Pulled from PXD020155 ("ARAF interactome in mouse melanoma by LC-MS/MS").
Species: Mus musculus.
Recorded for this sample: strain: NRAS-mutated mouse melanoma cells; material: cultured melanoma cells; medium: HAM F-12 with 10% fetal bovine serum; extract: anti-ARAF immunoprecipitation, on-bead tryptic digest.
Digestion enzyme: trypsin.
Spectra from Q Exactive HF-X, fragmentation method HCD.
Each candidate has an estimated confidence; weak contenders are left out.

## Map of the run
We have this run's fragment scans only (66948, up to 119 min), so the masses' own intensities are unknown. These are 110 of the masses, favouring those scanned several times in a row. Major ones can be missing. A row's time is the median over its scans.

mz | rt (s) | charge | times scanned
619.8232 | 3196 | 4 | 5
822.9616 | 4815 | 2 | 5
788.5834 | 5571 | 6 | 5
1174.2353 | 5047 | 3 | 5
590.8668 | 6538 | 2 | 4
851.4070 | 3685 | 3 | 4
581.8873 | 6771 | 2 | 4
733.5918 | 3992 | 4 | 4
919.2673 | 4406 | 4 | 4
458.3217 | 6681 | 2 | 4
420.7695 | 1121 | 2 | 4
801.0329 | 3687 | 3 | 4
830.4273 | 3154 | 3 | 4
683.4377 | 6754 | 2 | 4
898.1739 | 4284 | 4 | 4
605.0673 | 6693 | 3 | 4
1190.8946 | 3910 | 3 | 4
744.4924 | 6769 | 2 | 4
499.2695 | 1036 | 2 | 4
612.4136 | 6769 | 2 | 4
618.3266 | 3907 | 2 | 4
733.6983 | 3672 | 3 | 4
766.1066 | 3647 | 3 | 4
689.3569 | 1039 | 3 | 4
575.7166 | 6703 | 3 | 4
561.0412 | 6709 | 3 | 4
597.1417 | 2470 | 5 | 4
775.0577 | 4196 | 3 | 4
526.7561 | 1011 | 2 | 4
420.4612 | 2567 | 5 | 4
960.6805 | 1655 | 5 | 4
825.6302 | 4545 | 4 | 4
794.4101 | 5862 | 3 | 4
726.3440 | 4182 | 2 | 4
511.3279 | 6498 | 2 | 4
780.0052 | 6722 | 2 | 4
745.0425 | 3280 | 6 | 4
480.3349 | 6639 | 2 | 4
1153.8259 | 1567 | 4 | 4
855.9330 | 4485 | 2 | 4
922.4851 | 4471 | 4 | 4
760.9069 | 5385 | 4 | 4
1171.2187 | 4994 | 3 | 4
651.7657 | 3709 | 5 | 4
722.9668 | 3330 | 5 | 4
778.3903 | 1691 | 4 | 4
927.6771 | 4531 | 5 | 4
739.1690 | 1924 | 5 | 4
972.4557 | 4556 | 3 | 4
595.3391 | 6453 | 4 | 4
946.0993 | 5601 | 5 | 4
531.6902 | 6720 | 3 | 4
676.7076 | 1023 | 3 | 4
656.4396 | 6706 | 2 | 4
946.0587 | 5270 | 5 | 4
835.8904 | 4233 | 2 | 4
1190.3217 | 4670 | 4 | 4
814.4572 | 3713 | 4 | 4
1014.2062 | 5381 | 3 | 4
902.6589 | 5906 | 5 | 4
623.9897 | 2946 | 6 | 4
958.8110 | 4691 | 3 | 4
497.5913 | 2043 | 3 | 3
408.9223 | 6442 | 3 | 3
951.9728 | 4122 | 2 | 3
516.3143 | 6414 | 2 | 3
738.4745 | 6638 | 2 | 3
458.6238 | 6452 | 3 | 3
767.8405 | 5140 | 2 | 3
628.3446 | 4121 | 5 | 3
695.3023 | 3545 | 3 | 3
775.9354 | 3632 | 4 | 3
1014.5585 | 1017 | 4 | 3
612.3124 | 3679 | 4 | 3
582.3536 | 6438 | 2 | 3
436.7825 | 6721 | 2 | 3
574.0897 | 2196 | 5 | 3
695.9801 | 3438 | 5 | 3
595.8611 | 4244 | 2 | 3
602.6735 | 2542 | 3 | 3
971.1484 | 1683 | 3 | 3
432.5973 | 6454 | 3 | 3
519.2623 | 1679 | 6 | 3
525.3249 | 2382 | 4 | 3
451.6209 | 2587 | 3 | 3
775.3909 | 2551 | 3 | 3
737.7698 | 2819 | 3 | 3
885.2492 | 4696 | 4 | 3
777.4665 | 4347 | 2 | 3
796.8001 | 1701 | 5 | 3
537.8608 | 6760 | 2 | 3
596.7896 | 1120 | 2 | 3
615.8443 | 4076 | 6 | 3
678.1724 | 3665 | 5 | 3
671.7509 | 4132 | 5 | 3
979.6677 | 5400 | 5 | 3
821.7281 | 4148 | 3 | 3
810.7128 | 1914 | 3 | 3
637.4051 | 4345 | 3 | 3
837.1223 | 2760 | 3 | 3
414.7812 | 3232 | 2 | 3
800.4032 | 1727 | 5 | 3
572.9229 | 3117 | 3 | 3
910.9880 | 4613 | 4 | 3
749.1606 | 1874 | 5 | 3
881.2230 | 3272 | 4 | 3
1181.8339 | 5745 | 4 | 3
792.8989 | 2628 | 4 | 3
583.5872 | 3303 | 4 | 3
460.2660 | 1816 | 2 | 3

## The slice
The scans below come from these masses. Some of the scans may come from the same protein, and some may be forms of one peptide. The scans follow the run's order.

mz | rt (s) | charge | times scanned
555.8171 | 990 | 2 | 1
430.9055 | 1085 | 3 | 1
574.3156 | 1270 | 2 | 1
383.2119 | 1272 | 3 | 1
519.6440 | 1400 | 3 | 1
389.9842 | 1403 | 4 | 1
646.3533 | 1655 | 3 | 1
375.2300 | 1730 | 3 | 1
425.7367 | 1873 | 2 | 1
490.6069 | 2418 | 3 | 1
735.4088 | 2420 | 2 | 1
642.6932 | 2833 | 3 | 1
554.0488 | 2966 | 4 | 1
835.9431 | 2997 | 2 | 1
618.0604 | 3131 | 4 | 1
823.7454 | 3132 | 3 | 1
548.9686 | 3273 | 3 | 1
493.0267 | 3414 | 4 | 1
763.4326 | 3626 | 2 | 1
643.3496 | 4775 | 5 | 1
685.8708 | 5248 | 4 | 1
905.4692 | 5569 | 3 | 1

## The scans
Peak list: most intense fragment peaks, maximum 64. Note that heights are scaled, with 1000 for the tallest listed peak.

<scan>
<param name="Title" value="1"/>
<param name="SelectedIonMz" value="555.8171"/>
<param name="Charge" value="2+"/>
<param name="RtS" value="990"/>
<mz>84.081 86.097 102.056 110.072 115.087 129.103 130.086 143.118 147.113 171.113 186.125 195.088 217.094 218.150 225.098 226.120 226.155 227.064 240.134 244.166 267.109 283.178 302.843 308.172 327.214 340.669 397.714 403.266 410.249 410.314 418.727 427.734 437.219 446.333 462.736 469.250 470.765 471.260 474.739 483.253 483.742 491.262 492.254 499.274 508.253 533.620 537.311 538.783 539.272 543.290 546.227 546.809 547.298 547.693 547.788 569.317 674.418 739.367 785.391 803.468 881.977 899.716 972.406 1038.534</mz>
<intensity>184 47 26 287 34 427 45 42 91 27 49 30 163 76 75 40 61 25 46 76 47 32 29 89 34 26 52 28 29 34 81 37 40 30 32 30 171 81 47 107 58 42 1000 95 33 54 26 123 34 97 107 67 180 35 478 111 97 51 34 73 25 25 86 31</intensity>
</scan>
Best hit: LGHEATVGKAK (confident, 99%)
Peak annotations: immonium K-NH3 = 84.08, immonium L/I = 86.10, immonium E = 102.06, immonium H = 110.07, y1-H2O = 129.10, y1-NH3 = 130.09, a2 = 143.12, y1 = 147.11, b2 = 171.11, y2 = 218.15, b3 = 308.17, y4 = 403.27, b4 = 437.22, y9++ = 470.77, y10++ = 499.27, b5 = 508.25, p-H2O++ = 546.81, p-NH3++ = 547.30, y7 = 674.42, y8 = 803.47
Probably mixed in: GLRSEHREK [z=2] - b3 = 327.21, b5 = 543.29, y4 = 569.32, y6 = 785.39

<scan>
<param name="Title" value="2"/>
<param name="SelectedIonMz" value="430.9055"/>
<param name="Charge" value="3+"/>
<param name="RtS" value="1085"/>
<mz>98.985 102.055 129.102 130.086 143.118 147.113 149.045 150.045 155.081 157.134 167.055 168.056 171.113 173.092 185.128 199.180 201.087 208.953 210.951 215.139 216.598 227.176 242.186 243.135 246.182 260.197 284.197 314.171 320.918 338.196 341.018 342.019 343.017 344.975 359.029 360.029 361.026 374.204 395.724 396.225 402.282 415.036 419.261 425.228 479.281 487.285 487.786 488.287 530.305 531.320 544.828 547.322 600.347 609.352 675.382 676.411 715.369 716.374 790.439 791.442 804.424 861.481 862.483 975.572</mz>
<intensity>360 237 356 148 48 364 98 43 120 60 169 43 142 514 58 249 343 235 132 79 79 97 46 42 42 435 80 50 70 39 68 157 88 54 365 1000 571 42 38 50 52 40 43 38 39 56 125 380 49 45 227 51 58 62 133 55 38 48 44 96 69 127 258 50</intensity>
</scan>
Best hit: KGSTLEGSEVRK (fairly confident, 90%)
Peak annotations: immonium E = 102.06, y1-H2O = 129.10, y1-NH3 = 130.09, y1 = 147.11, y6++ = 338.20, b4 = 374.20, y3 = 402.28, p-NH3+++ = 425.23, b5 = 487.29, y4 = 531.32, y5-H2O = 600.35, y6 = 675.38, y7 = 804.42
Probably mixed in: AEIIADKQSGKK [z=3] - b2 = 201.09, b3 = 314.17, y4 = 419.26, y5 = 547.32, y7 = 790.44, y8 = 861.48

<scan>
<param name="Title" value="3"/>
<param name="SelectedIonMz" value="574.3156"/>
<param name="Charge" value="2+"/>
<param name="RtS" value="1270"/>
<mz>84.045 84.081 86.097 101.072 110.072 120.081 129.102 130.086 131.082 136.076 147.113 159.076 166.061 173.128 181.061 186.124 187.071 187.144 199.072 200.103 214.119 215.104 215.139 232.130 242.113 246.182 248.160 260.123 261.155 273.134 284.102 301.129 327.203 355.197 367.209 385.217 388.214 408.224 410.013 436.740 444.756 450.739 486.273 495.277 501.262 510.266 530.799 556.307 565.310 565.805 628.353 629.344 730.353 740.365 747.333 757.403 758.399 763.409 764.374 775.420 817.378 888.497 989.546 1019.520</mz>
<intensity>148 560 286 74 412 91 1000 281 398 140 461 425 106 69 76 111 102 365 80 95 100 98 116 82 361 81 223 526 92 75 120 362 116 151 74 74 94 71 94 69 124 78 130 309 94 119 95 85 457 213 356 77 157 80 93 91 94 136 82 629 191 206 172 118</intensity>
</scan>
Best hit: SATLFSRHTK (confident, 99%)
Peak annotations: immonium K-NH3 = 84.08, immonium L/I = 86.10, immonium H = 110.07, immonium F = 120.08, y1-H2O = 129.10, y1-NH3 = 130.09, a2 = 131.08, y1 = 147.11, b2 = 159.08, internal-TL-CO = 187.14, internal-TL = 215.14, a3 = 232.13, b3-H2O = 242.11, y2 = 248.16, b3 = 260.12, b4-H2O = 355.20, y3-H2O = 367.21, y3 = 385.22, y6++ = 388.21, y7++ = 444.76, b8++ = 450.74, y8-H2O++ = 486.27, y8++ = 495.28, b9++ = 501.26, y9++ = 530.80, p-H2O++ = 565.31, p-NH3++ = 565.81, y5 = 628.35, y6-H2O = 757.40, y6-NH3 = 758.40, b7 = 763.41, y6 = 775.42, y7 = 888.50, y8 = 989.55

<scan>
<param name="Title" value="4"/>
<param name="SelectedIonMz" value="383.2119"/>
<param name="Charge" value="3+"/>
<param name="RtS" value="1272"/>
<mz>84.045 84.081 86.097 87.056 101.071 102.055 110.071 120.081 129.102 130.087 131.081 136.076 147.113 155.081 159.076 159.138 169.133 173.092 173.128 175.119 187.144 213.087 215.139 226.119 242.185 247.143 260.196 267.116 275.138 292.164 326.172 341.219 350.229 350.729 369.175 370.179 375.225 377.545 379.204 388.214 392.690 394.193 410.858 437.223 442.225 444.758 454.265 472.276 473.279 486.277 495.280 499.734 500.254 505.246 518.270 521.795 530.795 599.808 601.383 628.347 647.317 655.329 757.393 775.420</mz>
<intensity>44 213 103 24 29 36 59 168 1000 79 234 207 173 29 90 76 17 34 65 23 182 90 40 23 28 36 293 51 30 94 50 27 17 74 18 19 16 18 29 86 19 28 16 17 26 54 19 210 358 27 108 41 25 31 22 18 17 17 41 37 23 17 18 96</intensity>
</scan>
Same neutral mass as scan 3, at another charge and at about the same time. Recurring here: that scan's b2, y1, y5, y6, y6++, y7++, y8++ and y9++.
Best hit: SATLFSRHTK (confident, 99%)
Peak annotations: immonium K-NH3 = 84.08, immonium L/I = 86.10, immonium H = 110.07, immonium F = 120.08, y1-H2O = 129.10, y1-NH3 = 130.09, a2 = 131.08, y1 = 147.11, b2 = 159.08, y6-H2O++ = 379.20, y6++ = 388.21, b8-NH3++ = 442.23, y7++ = 444.76, y8-H2O++ = 486.28, y8++ = 495.28, y9-H2O++ = 521.80, y9++ = 530.80, y5 = 628.35, y6 = 775.42

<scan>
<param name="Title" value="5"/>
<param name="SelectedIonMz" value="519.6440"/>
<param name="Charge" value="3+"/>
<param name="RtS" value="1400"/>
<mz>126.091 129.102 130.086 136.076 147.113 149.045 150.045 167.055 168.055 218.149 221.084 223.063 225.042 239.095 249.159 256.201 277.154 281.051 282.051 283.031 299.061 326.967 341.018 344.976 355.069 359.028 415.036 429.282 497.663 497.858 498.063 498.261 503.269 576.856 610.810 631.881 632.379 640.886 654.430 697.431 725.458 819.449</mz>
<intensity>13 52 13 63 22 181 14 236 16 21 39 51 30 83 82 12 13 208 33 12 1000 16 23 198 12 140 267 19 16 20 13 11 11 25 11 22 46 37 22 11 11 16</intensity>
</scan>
Best hit: YIQGLEKAPKPGKK (fairly confident, 90%)
Peak annotations: y1-H2O = 129.10, y1-NH3 = 130.09, immonium Y = 136.08, y1 = 147.11, a2 = 249.16, b2 = 277.15, y4 = 429.28, y11++ = 576.86, y12-H2O++ = 631.88, y12-NH3++ = 632.38, y12++ = 640.89, y6 = 654.43, y13++ = 697.43, y7 = 725.46

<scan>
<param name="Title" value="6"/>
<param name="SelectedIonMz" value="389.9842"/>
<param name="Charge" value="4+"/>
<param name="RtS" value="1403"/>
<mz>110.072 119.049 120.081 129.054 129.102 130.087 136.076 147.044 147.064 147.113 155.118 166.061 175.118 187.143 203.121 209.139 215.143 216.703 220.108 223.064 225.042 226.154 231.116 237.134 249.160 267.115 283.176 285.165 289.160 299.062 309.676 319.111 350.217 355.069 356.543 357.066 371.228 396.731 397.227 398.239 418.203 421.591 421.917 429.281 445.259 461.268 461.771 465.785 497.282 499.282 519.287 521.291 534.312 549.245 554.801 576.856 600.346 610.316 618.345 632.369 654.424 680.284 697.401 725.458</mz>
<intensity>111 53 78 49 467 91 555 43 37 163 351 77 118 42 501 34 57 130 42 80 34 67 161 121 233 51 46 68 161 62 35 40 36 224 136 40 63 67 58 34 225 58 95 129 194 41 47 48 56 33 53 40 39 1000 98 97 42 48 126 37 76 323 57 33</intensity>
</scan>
The same neutral mass as scan 5, at another charge and at about the same time. Shared peaks include that scan's y1, y4, y6, y7 and y11++.
Best hit: YIQGLEKAPKPGKK (fairly confident, 90%)
Peak annotations: y1-H2O = 129.10, y1-NH3 = 130.09, immonium Y = 136.08, y1 = 147.11, y4++ = 215.14, a2 = 249.16, y4 = 429.28, y11++ = 576.86, y12-NH3++ = 632.37, y6 = 654.42, b13-NH3++ = 697.40, y7 = 725.46
Probably mixed in: VMMEGGR [z=2] - y1 = 175.12, b2 = 231.12, y3 = 289.16, y4 = 418.20, y5 = 549.25, y6 = 680.28

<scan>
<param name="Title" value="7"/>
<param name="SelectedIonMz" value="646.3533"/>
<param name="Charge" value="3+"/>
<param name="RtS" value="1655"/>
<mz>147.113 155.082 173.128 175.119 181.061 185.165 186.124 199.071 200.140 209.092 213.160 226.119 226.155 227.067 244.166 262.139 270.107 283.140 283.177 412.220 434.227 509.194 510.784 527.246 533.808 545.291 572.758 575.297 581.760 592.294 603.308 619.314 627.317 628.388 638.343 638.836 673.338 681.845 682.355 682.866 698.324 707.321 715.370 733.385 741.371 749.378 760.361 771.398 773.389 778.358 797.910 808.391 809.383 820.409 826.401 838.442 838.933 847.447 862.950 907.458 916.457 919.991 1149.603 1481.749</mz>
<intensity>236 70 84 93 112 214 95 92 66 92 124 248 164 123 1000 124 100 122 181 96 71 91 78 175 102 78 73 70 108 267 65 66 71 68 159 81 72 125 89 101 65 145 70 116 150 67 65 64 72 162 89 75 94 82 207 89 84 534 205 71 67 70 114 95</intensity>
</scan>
Best hit: VLAQSRHELDSKTIDPK (fairly confident, 90%)
Peak annotations: y1 = 147.11, a2 = 185.17, b2 = 213.16, y2-H2O = 226.16, y2 = 244.17, b12++ = 682.87, b13++ = 733.39, b15-H2O++ = 838.44, b15-NH3++ = 838.93, b15++ = 847.45, y15++ = 862.95, b10 = 1149.60

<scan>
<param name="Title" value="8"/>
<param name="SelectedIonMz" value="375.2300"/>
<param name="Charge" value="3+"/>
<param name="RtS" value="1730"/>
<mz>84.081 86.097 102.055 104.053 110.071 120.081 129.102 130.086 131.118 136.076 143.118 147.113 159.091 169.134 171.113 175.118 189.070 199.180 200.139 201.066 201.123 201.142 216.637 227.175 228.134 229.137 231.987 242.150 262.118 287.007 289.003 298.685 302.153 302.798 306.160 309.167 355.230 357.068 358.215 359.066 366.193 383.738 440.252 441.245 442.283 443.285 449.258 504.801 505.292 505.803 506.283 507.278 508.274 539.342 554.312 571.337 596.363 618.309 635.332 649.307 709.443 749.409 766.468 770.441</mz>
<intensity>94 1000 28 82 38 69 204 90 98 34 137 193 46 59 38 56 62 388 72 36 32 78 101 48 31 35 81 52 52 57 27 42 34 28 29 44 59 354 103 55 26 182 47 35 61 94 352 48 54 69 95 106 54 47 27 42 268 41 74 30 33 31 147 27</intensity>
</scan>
Best hit: LIMGIGHRVK (confident, 99%)
Peak annotations: immonium K-NH3 = 84.08, immonium L/I = 86.10, immonium M = 104.05, immonium H = 110.07, y1-H2O = 129.10, y1-NH3 = 130.09, internal-GI-CO = 143.12, y1 = 147.11, internal-GI = 171.11, internal-MG = 189.07, a2 = 199.18, b2 = 227.18, internal-GIG = 228.13, y5++ = 298.69, internal-IMG = 302.15, y6++ = 355.23, b3 = 358.22, y7++ = 383.74, y8++ = 449.26, y9++ = 505.80, y4 = 539.34, y5 = 596.36, y6 = 709.44, y7 = 766.47

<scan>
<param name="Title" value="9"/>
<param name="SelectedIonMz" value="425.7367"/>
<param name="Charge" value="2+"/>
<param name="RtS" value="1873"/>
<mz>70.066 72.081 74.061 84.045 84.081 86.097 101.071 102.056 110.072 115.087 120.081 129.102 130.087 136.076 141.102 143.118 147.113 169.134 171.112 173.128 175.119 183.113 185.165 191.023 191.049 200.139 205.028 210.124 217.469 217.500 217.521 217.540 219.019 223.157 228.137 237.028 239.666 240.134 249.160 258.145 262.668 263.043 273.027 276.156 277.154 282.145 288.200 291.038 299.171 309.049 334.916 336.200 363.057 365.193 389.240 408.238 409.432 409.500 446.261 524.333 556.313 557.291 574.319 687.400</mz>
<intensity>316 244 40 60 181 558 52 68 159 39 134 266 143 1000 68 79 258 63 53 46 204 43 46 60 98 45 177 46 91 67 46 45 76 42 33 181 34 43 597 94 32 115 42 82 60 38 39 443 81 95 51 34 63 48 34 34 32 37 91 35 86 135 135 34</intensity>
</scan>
Best hit: YIQGLEK (confident, 99%)
Peak annotations: immonium E-H2O = 84.05, immonium K-NH3 = 84.08, immonium L/I = 86.10, immonium Q = 101.07, immonium E = 102.06, y1-H2O = 129.10, y1-NH3 = 130.09, immonium Y = 136.08, internal-GL-CO = 143.12, y1 = 147.11, internal-GL = 171.11, a2 = 249.16, y2-H2O = 258.15, y2 = 276.16, b2 = 277.15, internal-IQG = 299.17, y3 = 389.24, y4 = 446.26, y5-H2O = 556.31, y5-NH3 = 557.29, y5 = 574.32, y6 = 687.40

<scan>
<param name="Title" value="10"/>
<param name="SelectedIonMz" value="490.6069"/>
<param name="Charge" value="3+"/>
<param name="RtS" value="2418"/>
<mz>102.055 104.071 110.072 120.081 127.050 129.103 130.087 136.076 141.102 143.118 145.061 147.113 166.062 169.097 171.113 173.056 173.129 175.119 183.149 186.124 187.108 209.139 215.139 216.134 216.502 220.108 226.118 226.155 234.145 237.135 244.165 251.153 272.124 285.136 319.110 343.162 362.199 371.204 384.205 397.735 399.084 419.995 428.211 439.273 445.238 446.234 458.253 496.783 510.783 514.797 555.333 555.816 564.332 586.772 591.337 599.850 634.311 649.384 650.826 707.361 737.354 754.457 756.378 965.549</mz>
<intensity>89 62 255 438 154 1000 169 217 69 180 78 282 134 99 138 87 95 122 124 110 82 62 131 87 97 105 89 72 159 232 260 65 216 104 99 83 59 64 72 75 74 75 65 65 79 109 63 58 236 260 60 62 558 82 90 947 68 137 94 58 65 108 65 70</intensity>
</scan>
Best hit: GDVAVIRINSPNSK (confident, 99%)
Peak annotations: y1-H2O = 129.10, y1-NH3 = 130.09, a2 = 145.06, y1 = 147.11, b2 = 173.06, y2-H2O = 216.13, y2 = 234.15, b3 = 272.12, b4 = 343.16, y4-NH3 = 428.21, y4 = 445.24, y8++ = 458.25, y9++ = 514.80, y10-NH3++ = 555.82, y10++ = 564.33, y11-NH3++ = 591.34, y11++ = 599.85, y12++ = 649.38

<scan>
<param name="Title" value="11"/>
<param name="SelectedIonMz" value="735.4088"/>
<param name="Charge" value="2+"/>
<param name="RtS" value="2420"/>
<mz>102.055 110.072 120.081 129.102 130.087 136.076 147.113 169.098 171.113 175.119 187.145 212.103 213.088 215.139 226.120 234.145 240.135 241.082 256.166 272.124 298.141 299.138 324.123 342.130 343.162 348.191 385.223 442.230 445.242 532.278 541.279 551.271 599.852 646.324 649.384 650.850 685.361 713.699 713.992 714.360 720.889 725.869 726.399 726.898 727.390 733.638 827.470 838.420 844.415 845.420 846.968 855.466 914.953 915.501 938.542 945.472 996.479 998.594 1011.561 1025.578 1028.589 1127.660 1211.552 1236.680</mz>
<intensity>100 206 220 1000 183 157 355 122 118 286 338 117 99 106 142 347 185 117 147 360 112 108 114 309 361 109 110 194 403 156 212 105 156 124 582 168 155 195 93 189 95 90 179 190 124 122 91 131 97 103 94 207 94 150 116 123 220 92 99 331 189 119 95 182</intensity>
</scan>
The same neutral mass as scan 10, at another charge and at about the same time. The peaks in common include that scan's b3, b4, y1, y2, y4, y11++ and y12++.
Best hit: GDVAVIRINSPNSK (confident, 99%)
Peak annotations: y1-H2O = 129.10, y1-NH3 = 130.09, y1 = 147.11, internal-VA = 171.11, internal-PN = 212.10, y2 = 234.15, b3 = 272.12, internal-NSP = 299.14, b4 = 343.16, y3 = 348.19, b5 = 442.23, y4 = 445.24, y5 = 532.28, y11++ = 599.85, y6 = 646.32, y12++ = 649.38, p-H2O++ = 726.40, p-NH3++ = 726.90, y8 = 915.50, b9 = 938.54, y9-NH3 = 1011.56, b10 = 1025.58, y9 = 1028.59, y10 = 1127.66, b12 = 1236.68

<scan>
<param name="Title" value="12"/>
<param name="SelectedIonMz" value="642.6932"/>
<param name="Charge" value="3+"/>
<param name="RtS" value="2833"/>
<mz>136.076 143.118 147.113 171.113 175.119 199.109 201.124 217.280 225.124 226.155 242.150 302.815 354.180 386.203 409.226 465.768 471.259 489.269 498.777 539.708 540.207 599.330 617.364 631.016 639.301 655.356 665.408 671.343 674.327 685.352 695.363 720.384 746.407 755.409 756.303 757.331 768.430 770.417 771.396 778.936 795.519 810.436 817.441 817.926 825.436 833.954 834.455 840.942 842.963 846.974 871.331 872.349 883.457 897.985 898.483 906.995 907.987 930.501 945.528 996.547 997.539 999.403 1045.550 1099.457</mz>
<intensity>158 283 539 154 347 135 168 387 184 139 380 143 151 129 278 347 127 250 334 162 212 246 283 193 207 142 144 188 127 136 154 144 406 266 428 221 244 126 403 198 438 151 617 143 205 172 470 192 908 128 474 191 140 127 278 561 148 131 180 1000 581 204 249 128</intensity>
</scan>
Best hit: IQQERLLDIAEKENVK (confident, 99%)
Peak annotations: y1 = 147.11, b2-NH3 = 225.12, b2 = 242.15, y7++ = 409.23, y8++ = 465.77, y4-H2O = 471.26, y4 = 489.27, b8++ = 498.78, y5 = 617.36, b5 = 655.36, y6 = 746.41, b6 = 768.43, y13-NH3++ = 770.42, y13++ = 778.94, y7 = 817.44, y14-H2O++ = 833.95, y14-NH3++ = 834.46, b14++ = 840.94, y14++ = 842.96, y15-H2O++ = 897.99, y15-NH3++ = 898.48, y15++ = 907.00, b8 = 996.55, y9 = 1045.55

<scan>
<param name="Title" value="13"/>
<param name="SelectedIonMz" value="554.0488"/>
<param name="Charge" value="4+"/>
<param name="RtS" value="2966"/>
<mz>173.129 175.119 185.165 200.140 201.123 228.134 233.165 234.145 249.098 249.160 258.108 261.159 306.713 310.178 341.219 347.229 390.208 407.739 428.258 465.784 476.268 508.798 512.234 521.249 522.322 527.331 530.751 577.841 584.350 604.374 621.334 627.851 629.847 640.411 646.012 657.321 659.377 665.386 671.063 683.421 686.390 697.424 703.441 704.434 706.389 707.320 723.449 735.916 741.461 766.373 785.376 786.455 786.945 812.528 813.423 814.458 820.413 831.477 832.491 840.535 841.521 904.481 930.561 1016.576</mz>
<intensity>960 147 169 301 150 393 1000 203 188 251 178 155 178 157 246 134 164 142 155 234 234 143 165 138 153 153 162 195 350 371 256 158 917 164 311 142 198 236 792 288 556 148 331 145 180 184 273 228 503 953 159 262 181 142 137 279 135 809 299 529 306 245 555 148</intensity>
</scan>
Best hit: FLQHMQQEQIVQVKELSK (confident, 99%)
Peak annotations: a2 = 233.17, y2 = 234.15, b2 = 261.16, internal-QIV = 341.22, y3 = 347.23, y7-NH3++ = 407.74, y8++ = 465.78, y4 = 476.27, y9++ = 522.32, y10-NH3++ = 577.84, y5 = 604.37, b5 = 657.32, y6 = 703.44, y12-NH3++ = 706.39, b6 = 785.38, y7-NH3 = 814.46, y7 = 831.48, y15-NH3++ = 904.48, y8 = 930.56

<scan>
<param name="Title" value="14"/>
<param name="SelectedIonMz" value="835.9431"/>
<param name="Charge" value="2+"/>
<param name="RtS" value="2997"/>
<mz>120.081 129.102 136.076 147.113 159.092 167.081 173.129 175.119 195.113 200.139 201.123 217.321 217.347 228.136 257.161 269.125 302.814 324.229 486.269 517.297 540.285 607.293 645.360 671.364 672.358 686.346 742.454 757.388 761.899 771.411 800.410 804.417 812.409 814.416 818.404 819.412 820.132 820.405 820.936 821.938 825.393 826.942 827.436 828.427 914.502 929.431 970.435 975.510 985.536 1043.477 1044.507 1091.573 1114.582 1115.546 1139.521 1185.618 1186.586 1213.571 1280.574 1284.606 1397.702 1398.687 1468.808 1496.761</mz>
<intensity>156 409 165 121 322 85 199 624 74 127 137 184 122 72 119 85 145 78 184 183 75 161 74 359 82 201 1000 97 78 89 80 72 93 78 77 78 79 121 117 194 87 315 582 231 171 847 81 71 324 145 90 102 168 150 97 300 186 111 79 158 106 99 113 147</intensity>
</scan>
Best hit: SLERAEAGDNLGALVR (confident, 99%)
Peak annotations: a2 = 173.13, y1 = 175.12, b2 = 201.12, y2-NH3 = 257.16, b4 = 486.27, b5-NH3 = 540.29, b12++ = 607.29, y13++ = 671.36, b6 = 686.35, y7 = 742.45, b7 = 757.39, b8 = 814.42, p-H2O++ = 826.94, p-NH3++ = 827.44, y9 = 914.50, b9 = 929.43, y10 = 985.54, b10 = 1043.48, y11 = 1114.58, b11-NH3 = 1139.52, y12 = 1185.62, b12 = 1213.57, b13 = 1284.61, b14 = 1397.70, b15 = 1496.76

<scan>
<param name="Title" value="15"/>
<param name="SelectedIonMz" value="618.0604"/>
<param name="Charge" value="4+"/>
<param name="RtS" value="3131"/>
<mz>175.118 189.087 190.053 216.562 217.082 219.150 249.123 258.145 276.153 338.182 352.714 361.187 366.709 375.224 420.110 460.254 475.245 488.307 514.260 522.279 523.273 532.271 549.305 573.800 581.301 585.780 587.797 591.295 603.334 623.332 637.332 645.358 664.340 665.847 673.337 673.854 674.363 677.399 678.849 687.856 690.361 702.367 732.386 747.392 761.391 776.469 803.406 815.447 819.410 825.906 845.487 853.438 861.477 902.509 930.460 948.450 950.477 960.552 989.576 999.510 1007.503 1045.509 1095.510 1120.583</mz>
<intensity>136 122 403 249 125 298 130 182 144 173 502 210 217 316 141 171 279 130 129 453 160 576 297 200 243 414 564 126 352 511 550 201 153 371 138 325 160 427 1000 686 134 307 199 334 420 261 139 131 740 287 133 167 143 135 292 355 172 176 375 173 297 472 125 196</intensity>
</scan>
Best hit: TTNRHRGFGFVTFESEDIVEK (confident, 99%)
Peak annotations: y2-H2O = 258.15, y2 = 276.15, y3 = 375.22, y4 = 488.31, b9++ = 514.26, b10++ = 587.80, y5 = 603.33, b11++ = 637.33, b12-H2O++ = 678.85, b12++ = 687.86, y6 = 732.39, b13++ = 761.39, y7 = 819.41, b14++ = 825.91, y16++ = 930.46, y8 = 948.45, y9 = 1095.51
Probably mixed in: FVNVVPTFGKK [z=2] - b3 = 361.19, b4 = 460.25, y6 = 677.40, y7 = 776.47, y9 = 989.58

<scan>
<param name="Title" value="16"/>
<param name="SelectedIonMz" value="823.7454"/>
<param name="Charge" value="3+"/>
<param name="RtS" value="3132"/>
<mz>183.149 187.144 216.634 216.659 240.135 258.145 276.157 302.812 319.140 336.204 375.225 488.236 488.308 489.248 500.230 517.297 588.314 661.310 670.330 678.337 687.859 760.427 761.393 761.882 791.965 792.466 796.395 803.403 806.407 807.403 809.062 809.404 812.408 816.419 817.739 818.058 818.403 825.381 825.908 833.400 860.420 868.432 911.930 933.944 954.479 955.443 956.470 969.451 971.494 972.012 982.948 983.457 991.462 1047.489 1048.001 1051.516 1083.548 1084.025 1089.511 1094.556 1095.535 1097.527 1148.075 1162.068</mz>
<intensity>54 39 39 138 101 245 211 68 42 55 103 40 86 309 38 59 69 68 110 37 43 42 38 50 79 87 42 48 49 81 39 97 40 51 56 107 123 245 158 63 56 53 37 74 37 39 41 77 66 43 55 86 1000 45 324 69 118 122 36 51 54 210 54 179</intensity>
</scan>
The same neutral mass as scan 15, at another charge and at about the same time. The peaks in common include scan 15's b12++, b13++, b14++, y2, y3, y4 and y9.
Best hit: TTNRHRGFGFVTFESEDIVEK (fairly confident, 90%)
Peak annotations: y2-H2O = 258.15, y2 = 276.16, y3 = 375.23, y4 = 488.31, b12++ = 687.86, b13++ = 761.39, b7-NH3 = 806.41, p-H2O+++ = 817.74, p-NH3+++ = 818.06, b14++ = 825.91, b15-H2O++ = 860.42, b16++ = 933.94, b17-NH3++ = 982.95, b17-NH3++ M+1 = 983.46, b17++ = 991.46, b18++ = 1048.00, y9 = 1095.54, b19++ = 1097.53, b20++ = 1162.07

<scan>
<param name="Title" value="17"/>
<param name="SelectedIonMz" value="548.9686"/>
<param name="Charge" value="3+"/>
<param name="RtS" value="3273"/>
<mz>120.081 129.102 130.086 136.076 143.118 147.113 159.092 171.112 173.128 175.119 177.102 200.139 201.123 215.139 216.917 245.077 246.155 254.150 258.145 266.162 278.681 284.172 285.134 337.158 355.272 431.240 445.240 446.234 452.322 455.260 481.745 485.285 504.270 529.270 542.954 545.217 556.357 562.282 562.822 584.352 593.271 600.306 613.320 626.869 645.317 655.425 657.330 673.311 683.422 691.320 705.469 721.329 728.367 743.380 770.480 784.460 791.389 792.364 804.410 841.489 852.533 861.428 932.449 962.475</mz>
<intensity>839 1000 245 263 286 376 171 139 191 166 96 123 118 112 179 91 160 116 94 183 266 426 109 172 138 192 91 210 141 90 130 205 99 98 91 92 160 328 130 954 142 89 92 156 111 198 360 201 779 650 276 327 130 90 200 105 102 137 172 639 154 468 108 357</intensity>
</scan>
Best hit: NIRTVVTGIEMFHK (confident, 99%)
Peak annotations: immonium F = 120.08, y1-H2O = 129.10, y1-NH3 = 130.09, internal-GI-CO = 143.12, y1 = 147.11, internal-GI = 171.11, internal-TV-CO = 173.13, a2 = 200.14, internal-TV = 201.12, internal-VTG = 258.15, y2-H2O = 266.16, y2 = 284.17, internal-FH = 285.13, y5-H2O++ = 337.16, y3 = 431.24, y8++ = 481.75, b4 = 485.29, internal-EMFH = 545.22, a5 = 556.36, y4 = 562.28, b5 = 584.35, a6 = 655.43, y5-H2O = 673.31, b6 = 683.42, y5 = 691.32, b7 = 784.46, y6 = 804.41, b8 = 841.49, y7 = 861.43, y8 = 962.48

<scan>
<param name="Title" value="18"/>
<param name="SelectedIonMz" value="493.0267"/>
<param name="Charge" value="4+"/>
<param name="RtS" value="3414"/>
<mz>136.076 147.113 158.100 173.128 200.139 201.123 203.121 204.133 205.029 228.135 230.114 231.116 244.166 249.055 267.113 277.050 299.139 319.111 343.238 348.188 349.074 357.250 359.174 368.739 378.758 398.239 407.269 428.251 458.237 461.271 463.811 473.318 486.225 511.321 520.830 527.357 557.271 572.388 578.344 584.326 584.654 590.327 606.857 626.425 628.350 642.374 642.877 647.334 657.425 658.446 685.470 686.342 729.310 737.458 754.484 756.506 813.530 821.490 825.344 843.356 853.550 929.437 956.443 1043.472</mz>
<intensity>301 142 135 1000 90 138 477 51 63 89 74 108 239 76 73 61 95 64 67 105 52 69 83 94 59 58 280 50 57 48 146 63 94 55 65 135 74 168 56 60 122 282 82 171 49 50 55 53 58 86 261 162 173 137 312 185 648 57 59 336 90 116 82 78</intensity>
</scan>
Relative to scan 14, the neutral mass is about 298.21 Da heavier. The peaks in common include that scan's b2, b6, b9 and b10. Moved by the same mass: that scan's y1 to 473.32 (y4 here).
Best hit: SLERAEAGDNLGALVRGLK (confident, 99%)
Peak annotations: y1 = 147.11, a2 = 173.13, internal-NL-CO = 200.14, b2 = 201.12, internal-NL = 228.14, y6++ = 343.24, y7++ = 378.76, y8++ = 407.27, y9++ = 463.81, y4 = 473.32, y10++ = 520.83, y5 = 572.39, y11++ = 578.34, y17+++ = 590.33, y12++ = 606.86, y13++ = 642.37, y13++ M+1 = 642.88, y6 = 685.47, b6 = 686.34, y7 = 756.51, y8 = 813.53, b9 = 929.44, b10 = 1043.47
Probably mixed in: MVQVGLLPK [z=2] - b2 = 231.12, y2 = 244.17, y3 = 357.25, b3 = 359.17, y5 = 527.36, y6 = 626.43, b6 = 628.35, y7 = 754.48, y8 = 853.55

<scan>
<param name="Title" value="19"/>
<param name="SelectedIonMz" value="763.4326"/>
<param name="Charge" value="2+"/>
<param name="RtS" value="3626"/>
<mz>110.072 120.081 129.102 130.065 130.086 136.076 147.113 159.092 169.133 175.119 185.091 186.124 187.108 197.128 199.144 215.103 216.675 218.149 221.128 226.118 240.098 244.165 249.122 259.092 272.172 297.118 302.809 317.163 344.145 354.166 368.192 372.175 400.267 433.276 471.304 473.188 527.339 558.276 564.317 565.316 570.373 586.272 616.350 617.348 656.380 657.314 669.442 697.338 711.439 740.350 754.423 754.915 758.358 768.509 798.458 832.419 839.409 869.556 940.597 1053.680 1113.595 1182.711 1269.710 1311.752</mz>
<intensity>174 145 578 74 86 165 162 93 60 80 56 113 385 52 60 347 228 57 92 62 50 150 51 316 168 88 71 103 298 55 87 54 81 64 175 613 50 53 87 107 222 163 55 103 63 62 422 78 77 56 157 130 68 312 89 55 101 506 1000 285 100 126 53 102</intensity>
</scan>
Best hit: DVEEIATVVVAKPR (confident, 99%)
Peak annotations: y1 = 175.12, a2 = 187.11, internal-VV = 199.14, b2 = 215.10, internal-EE = 259.09, y2 = 272.17, b3 = 344.15, internal-EEI-H2O = 354.17, internal-EEI = 372.18, y3 = 400.27, y4 = 471.30, b4 = 473.19, y10++ = 527.34, a5 = 558.28, y5 = 570.37, b5 = 586.27, y12++ = 656.38, b6 = 657.31, y6 = 669.44, b7-H2O = 740.35, p-H2O++ = 754.42, p-NH3++ = 754.92, b7 = 758.36, y7 = 768.51, b8-H2O = 839.41, y8 = 869.56, y9 = 940.60, y10 = 1053.68, y11 = 1182.71, y12 = 1311.75

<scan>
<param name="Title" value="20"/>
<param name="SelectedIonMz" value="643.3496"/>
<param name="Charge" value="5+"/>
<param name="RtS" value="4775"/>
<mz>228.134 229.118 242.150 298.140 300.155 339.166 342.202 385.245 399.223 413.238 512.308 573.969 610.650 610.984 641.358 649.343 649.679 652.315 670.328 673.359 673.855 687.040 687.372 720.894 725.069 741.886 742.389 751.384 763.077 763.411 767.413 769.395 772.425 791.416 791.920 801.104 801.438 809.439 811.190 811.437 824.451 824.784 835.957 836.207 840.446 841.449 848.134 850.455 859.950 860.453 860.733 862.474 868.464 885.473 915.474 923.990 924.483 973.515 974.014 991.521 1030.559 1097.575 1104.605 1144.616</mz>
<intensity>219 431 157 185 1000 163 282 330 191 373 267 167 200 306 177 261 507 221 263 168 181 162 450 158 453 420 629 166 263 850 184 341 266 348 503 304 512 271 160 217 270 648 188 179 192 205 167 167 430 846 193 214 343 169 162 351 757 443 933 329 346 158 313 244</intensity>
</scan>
Best hit: DSLQVQVQGNQIHHLGQLLLEEYRLPGK (tentative, 60%); anything else (tentative, 40%)
Peak annotations: b3-H2O = 298.14, y20+++ = 772.43, y22+++ = 848.13, y7 = 862.47, y8-H2O = 973.52, y8 = 991.52, y9 = 1104.61

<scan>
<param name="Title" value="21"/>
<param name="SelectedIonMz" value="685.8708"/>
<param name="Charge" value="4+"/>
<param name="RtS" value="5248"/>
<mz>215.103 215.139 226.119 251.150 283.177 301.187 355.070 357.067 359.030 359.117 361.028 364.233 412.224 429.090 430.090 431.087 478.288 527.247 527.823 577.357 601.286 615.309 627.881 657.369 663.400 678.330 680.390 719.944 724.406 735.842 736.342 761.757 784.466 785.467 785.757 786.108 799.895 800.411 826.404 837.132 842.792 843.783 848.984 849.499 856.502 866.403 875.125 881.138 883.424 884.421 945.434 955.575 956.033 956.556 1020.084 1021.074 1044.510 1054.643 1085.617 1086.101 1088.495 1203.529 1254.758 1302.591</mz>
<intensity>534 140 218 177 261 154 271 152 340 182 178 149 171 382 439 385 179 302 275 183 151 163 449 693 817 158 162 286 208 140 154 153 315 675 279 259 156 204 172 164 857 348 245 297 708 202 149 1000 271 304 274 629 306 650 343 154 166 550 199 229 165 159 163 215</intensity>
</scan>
Best hit: VDGDALMKDVEEIATVVVAKPRQEK (confident, 99%)
Peak annotations: b2 = 215.10, y8++ = 478.29, y9++ = 527.82, y10++ = 577.36, y11++ = 627.88, y5 = 657.37, y12++ = 663.40, y18+++ = 680.39, y13++ = 719.94, y20+++ = 761.76, y14++ = 784.47, y6 = 785.47, y23+++ = 842.79, y15++ = 848.98, y7 = 856.50, y24+++ = 881.14, b9 = 945.43, y8 = 955.58, y17++ = 956.03, y18++ = 1020.08, b10 = 1044.51, y9 = 1054.64, y11 = 1254.76, b12 = 1302.59

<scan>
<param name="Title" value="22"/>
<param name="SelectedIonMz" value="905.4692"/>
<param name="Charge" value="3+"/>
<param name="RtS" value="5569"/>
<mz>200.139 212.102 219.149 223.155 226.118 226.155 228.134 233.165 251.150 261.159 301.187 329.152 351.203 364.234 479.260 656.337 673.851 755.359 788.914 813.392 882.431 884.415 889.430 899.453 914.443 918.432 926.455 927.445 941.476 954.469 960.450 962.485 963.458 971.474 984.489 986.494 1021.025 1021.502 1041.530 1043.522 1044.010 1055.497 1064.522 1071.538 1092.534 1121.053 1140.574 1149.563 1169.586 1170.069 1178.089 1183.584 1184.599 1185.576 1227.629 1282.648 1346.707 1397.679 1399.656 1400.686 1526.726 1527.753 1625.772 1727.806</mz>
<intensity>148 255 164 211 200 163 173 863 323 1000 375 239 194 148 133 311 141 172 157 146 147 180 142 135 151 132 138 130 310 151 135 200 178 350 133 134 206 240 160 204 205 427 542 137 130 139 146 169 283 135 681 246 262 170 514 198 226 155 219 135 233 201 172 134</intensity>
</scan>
Best hit: IFVGGLSVNTTVEDVKHYFEQFGK (confident, 99%)
Peak annotations: internal-GGL = 228.13, a2 = 233.17, b2 = 261.16, y3 = 351.20, y4 = 479.26, y6 = 755.36, y13++ = 813.39, p-H2O+++ = 899.45, y15++ = 914.44, y7 = 918.43, y16++ = 971.47, y8 = 1055.50, y18++ = 1064.52, y19++ = 1121.05, y20-H2O++ = 1140.57, y20++ = 1149.56, y21-NH3++ = 1169.59, y21++ = 1178.09, y9 = 1183.58, y22++ = 1227.63, y10 = 1282.65, y11 = 1397.68, y12 = 1526.73, y13 = 1625.77

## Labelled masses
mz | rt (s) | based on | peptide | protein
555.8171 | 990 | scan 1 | LGHEATVGKAK | Acly
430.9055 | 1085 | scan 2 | KGSTLEGSEVRK | Eif2d
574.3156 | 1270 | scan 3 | SATLFSRHTK | Acly
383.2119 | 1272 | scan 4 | SATLFSRHTK | Acly
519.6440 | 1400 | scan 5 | YIQGLEKAPKPGKK | Eif2d
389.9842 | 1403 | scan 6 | YIQGLEKAPKPGKK | Eif2d
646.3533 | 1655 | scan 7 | VLAQSRHELDSKTIDPK | Msi1
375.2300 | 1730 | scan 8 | LIMGIGHRVK | Acly
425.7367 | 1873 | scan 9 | YIQGLEK | Eif2d (or a close relative)
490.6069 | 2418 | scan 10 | GDVAVIRINSPNSK | Hadha
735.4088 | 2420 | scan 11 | GDVAVIRINSPNSK | Hadha
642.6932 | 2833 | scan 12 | IQQERLLDIAEKENVK | Rfc4
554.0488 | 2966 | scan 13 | FLQHMQQEQIVQVKELSK | Eif2d
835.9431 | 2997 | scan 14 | SLERAEAGDNLGALVR | Tufm
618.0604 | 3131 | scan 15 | TTNRHRGFGFVTFESEDIVEK | Msi1
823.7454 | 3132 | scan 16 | TTNRHRGFGFVTFESEDIVEK | Msi1
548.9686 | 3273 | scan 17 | NIRTVVTGIEMFHK | Tufm
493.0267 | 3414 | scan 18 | SLERAEAGDNLGALVRGLK | Tufm
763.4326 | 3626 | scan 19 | DVEEIATVVVAKPR | Llph
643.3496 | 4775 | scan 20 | DSLQVQVQGNQIHHLGQLLLEEYRLPGK (uncertain) | Eif2d, if the peptide is right
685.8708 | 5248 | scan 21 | VDGDALMKDVEEIATVVVAKPRQEK | Llph
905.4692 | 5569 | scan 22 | IFVGGLSVNTTVEDVKHYFEQFGK | Msi1

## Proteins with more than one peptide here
- Scans 1, 3, 4 and 8: 3 peptides of ATP-citrate synthase (Acly, Q91V92). These scans cover residues 89-99, 479-488 and 959-968 of its 1091 residues.
- Scans 2, 5, 6, 9 and 13: 4 peptides of Eukaryotic translation initiation factor 2D (Eif2d, Q61211). These scans cover residues 307-324, 389-400 and 557-570 of its 570 residues. 1 of the peptides could also come from a close relative. Scan 20 may belong here too.
- Scans 7, 15, 16 and 22: 3 peptides of RNA-binding protein Musashi homolog 1 (Msi1, Q61474). These scans cover residues 77-93, 111-134 and 145-165 of its 362 residues.
- Scans 14, 17 and 18: 3 peptides of Elongation factor Tu, mitochondrial (Tufm, Q8BFR5). These scans cover residues 298-330 of its 452 residues.
- Scans 19 and 21: 2 peptides of Protein LLP homolog (Llph, Q9D945). These scans cover residues 35-59 of its 130 residues.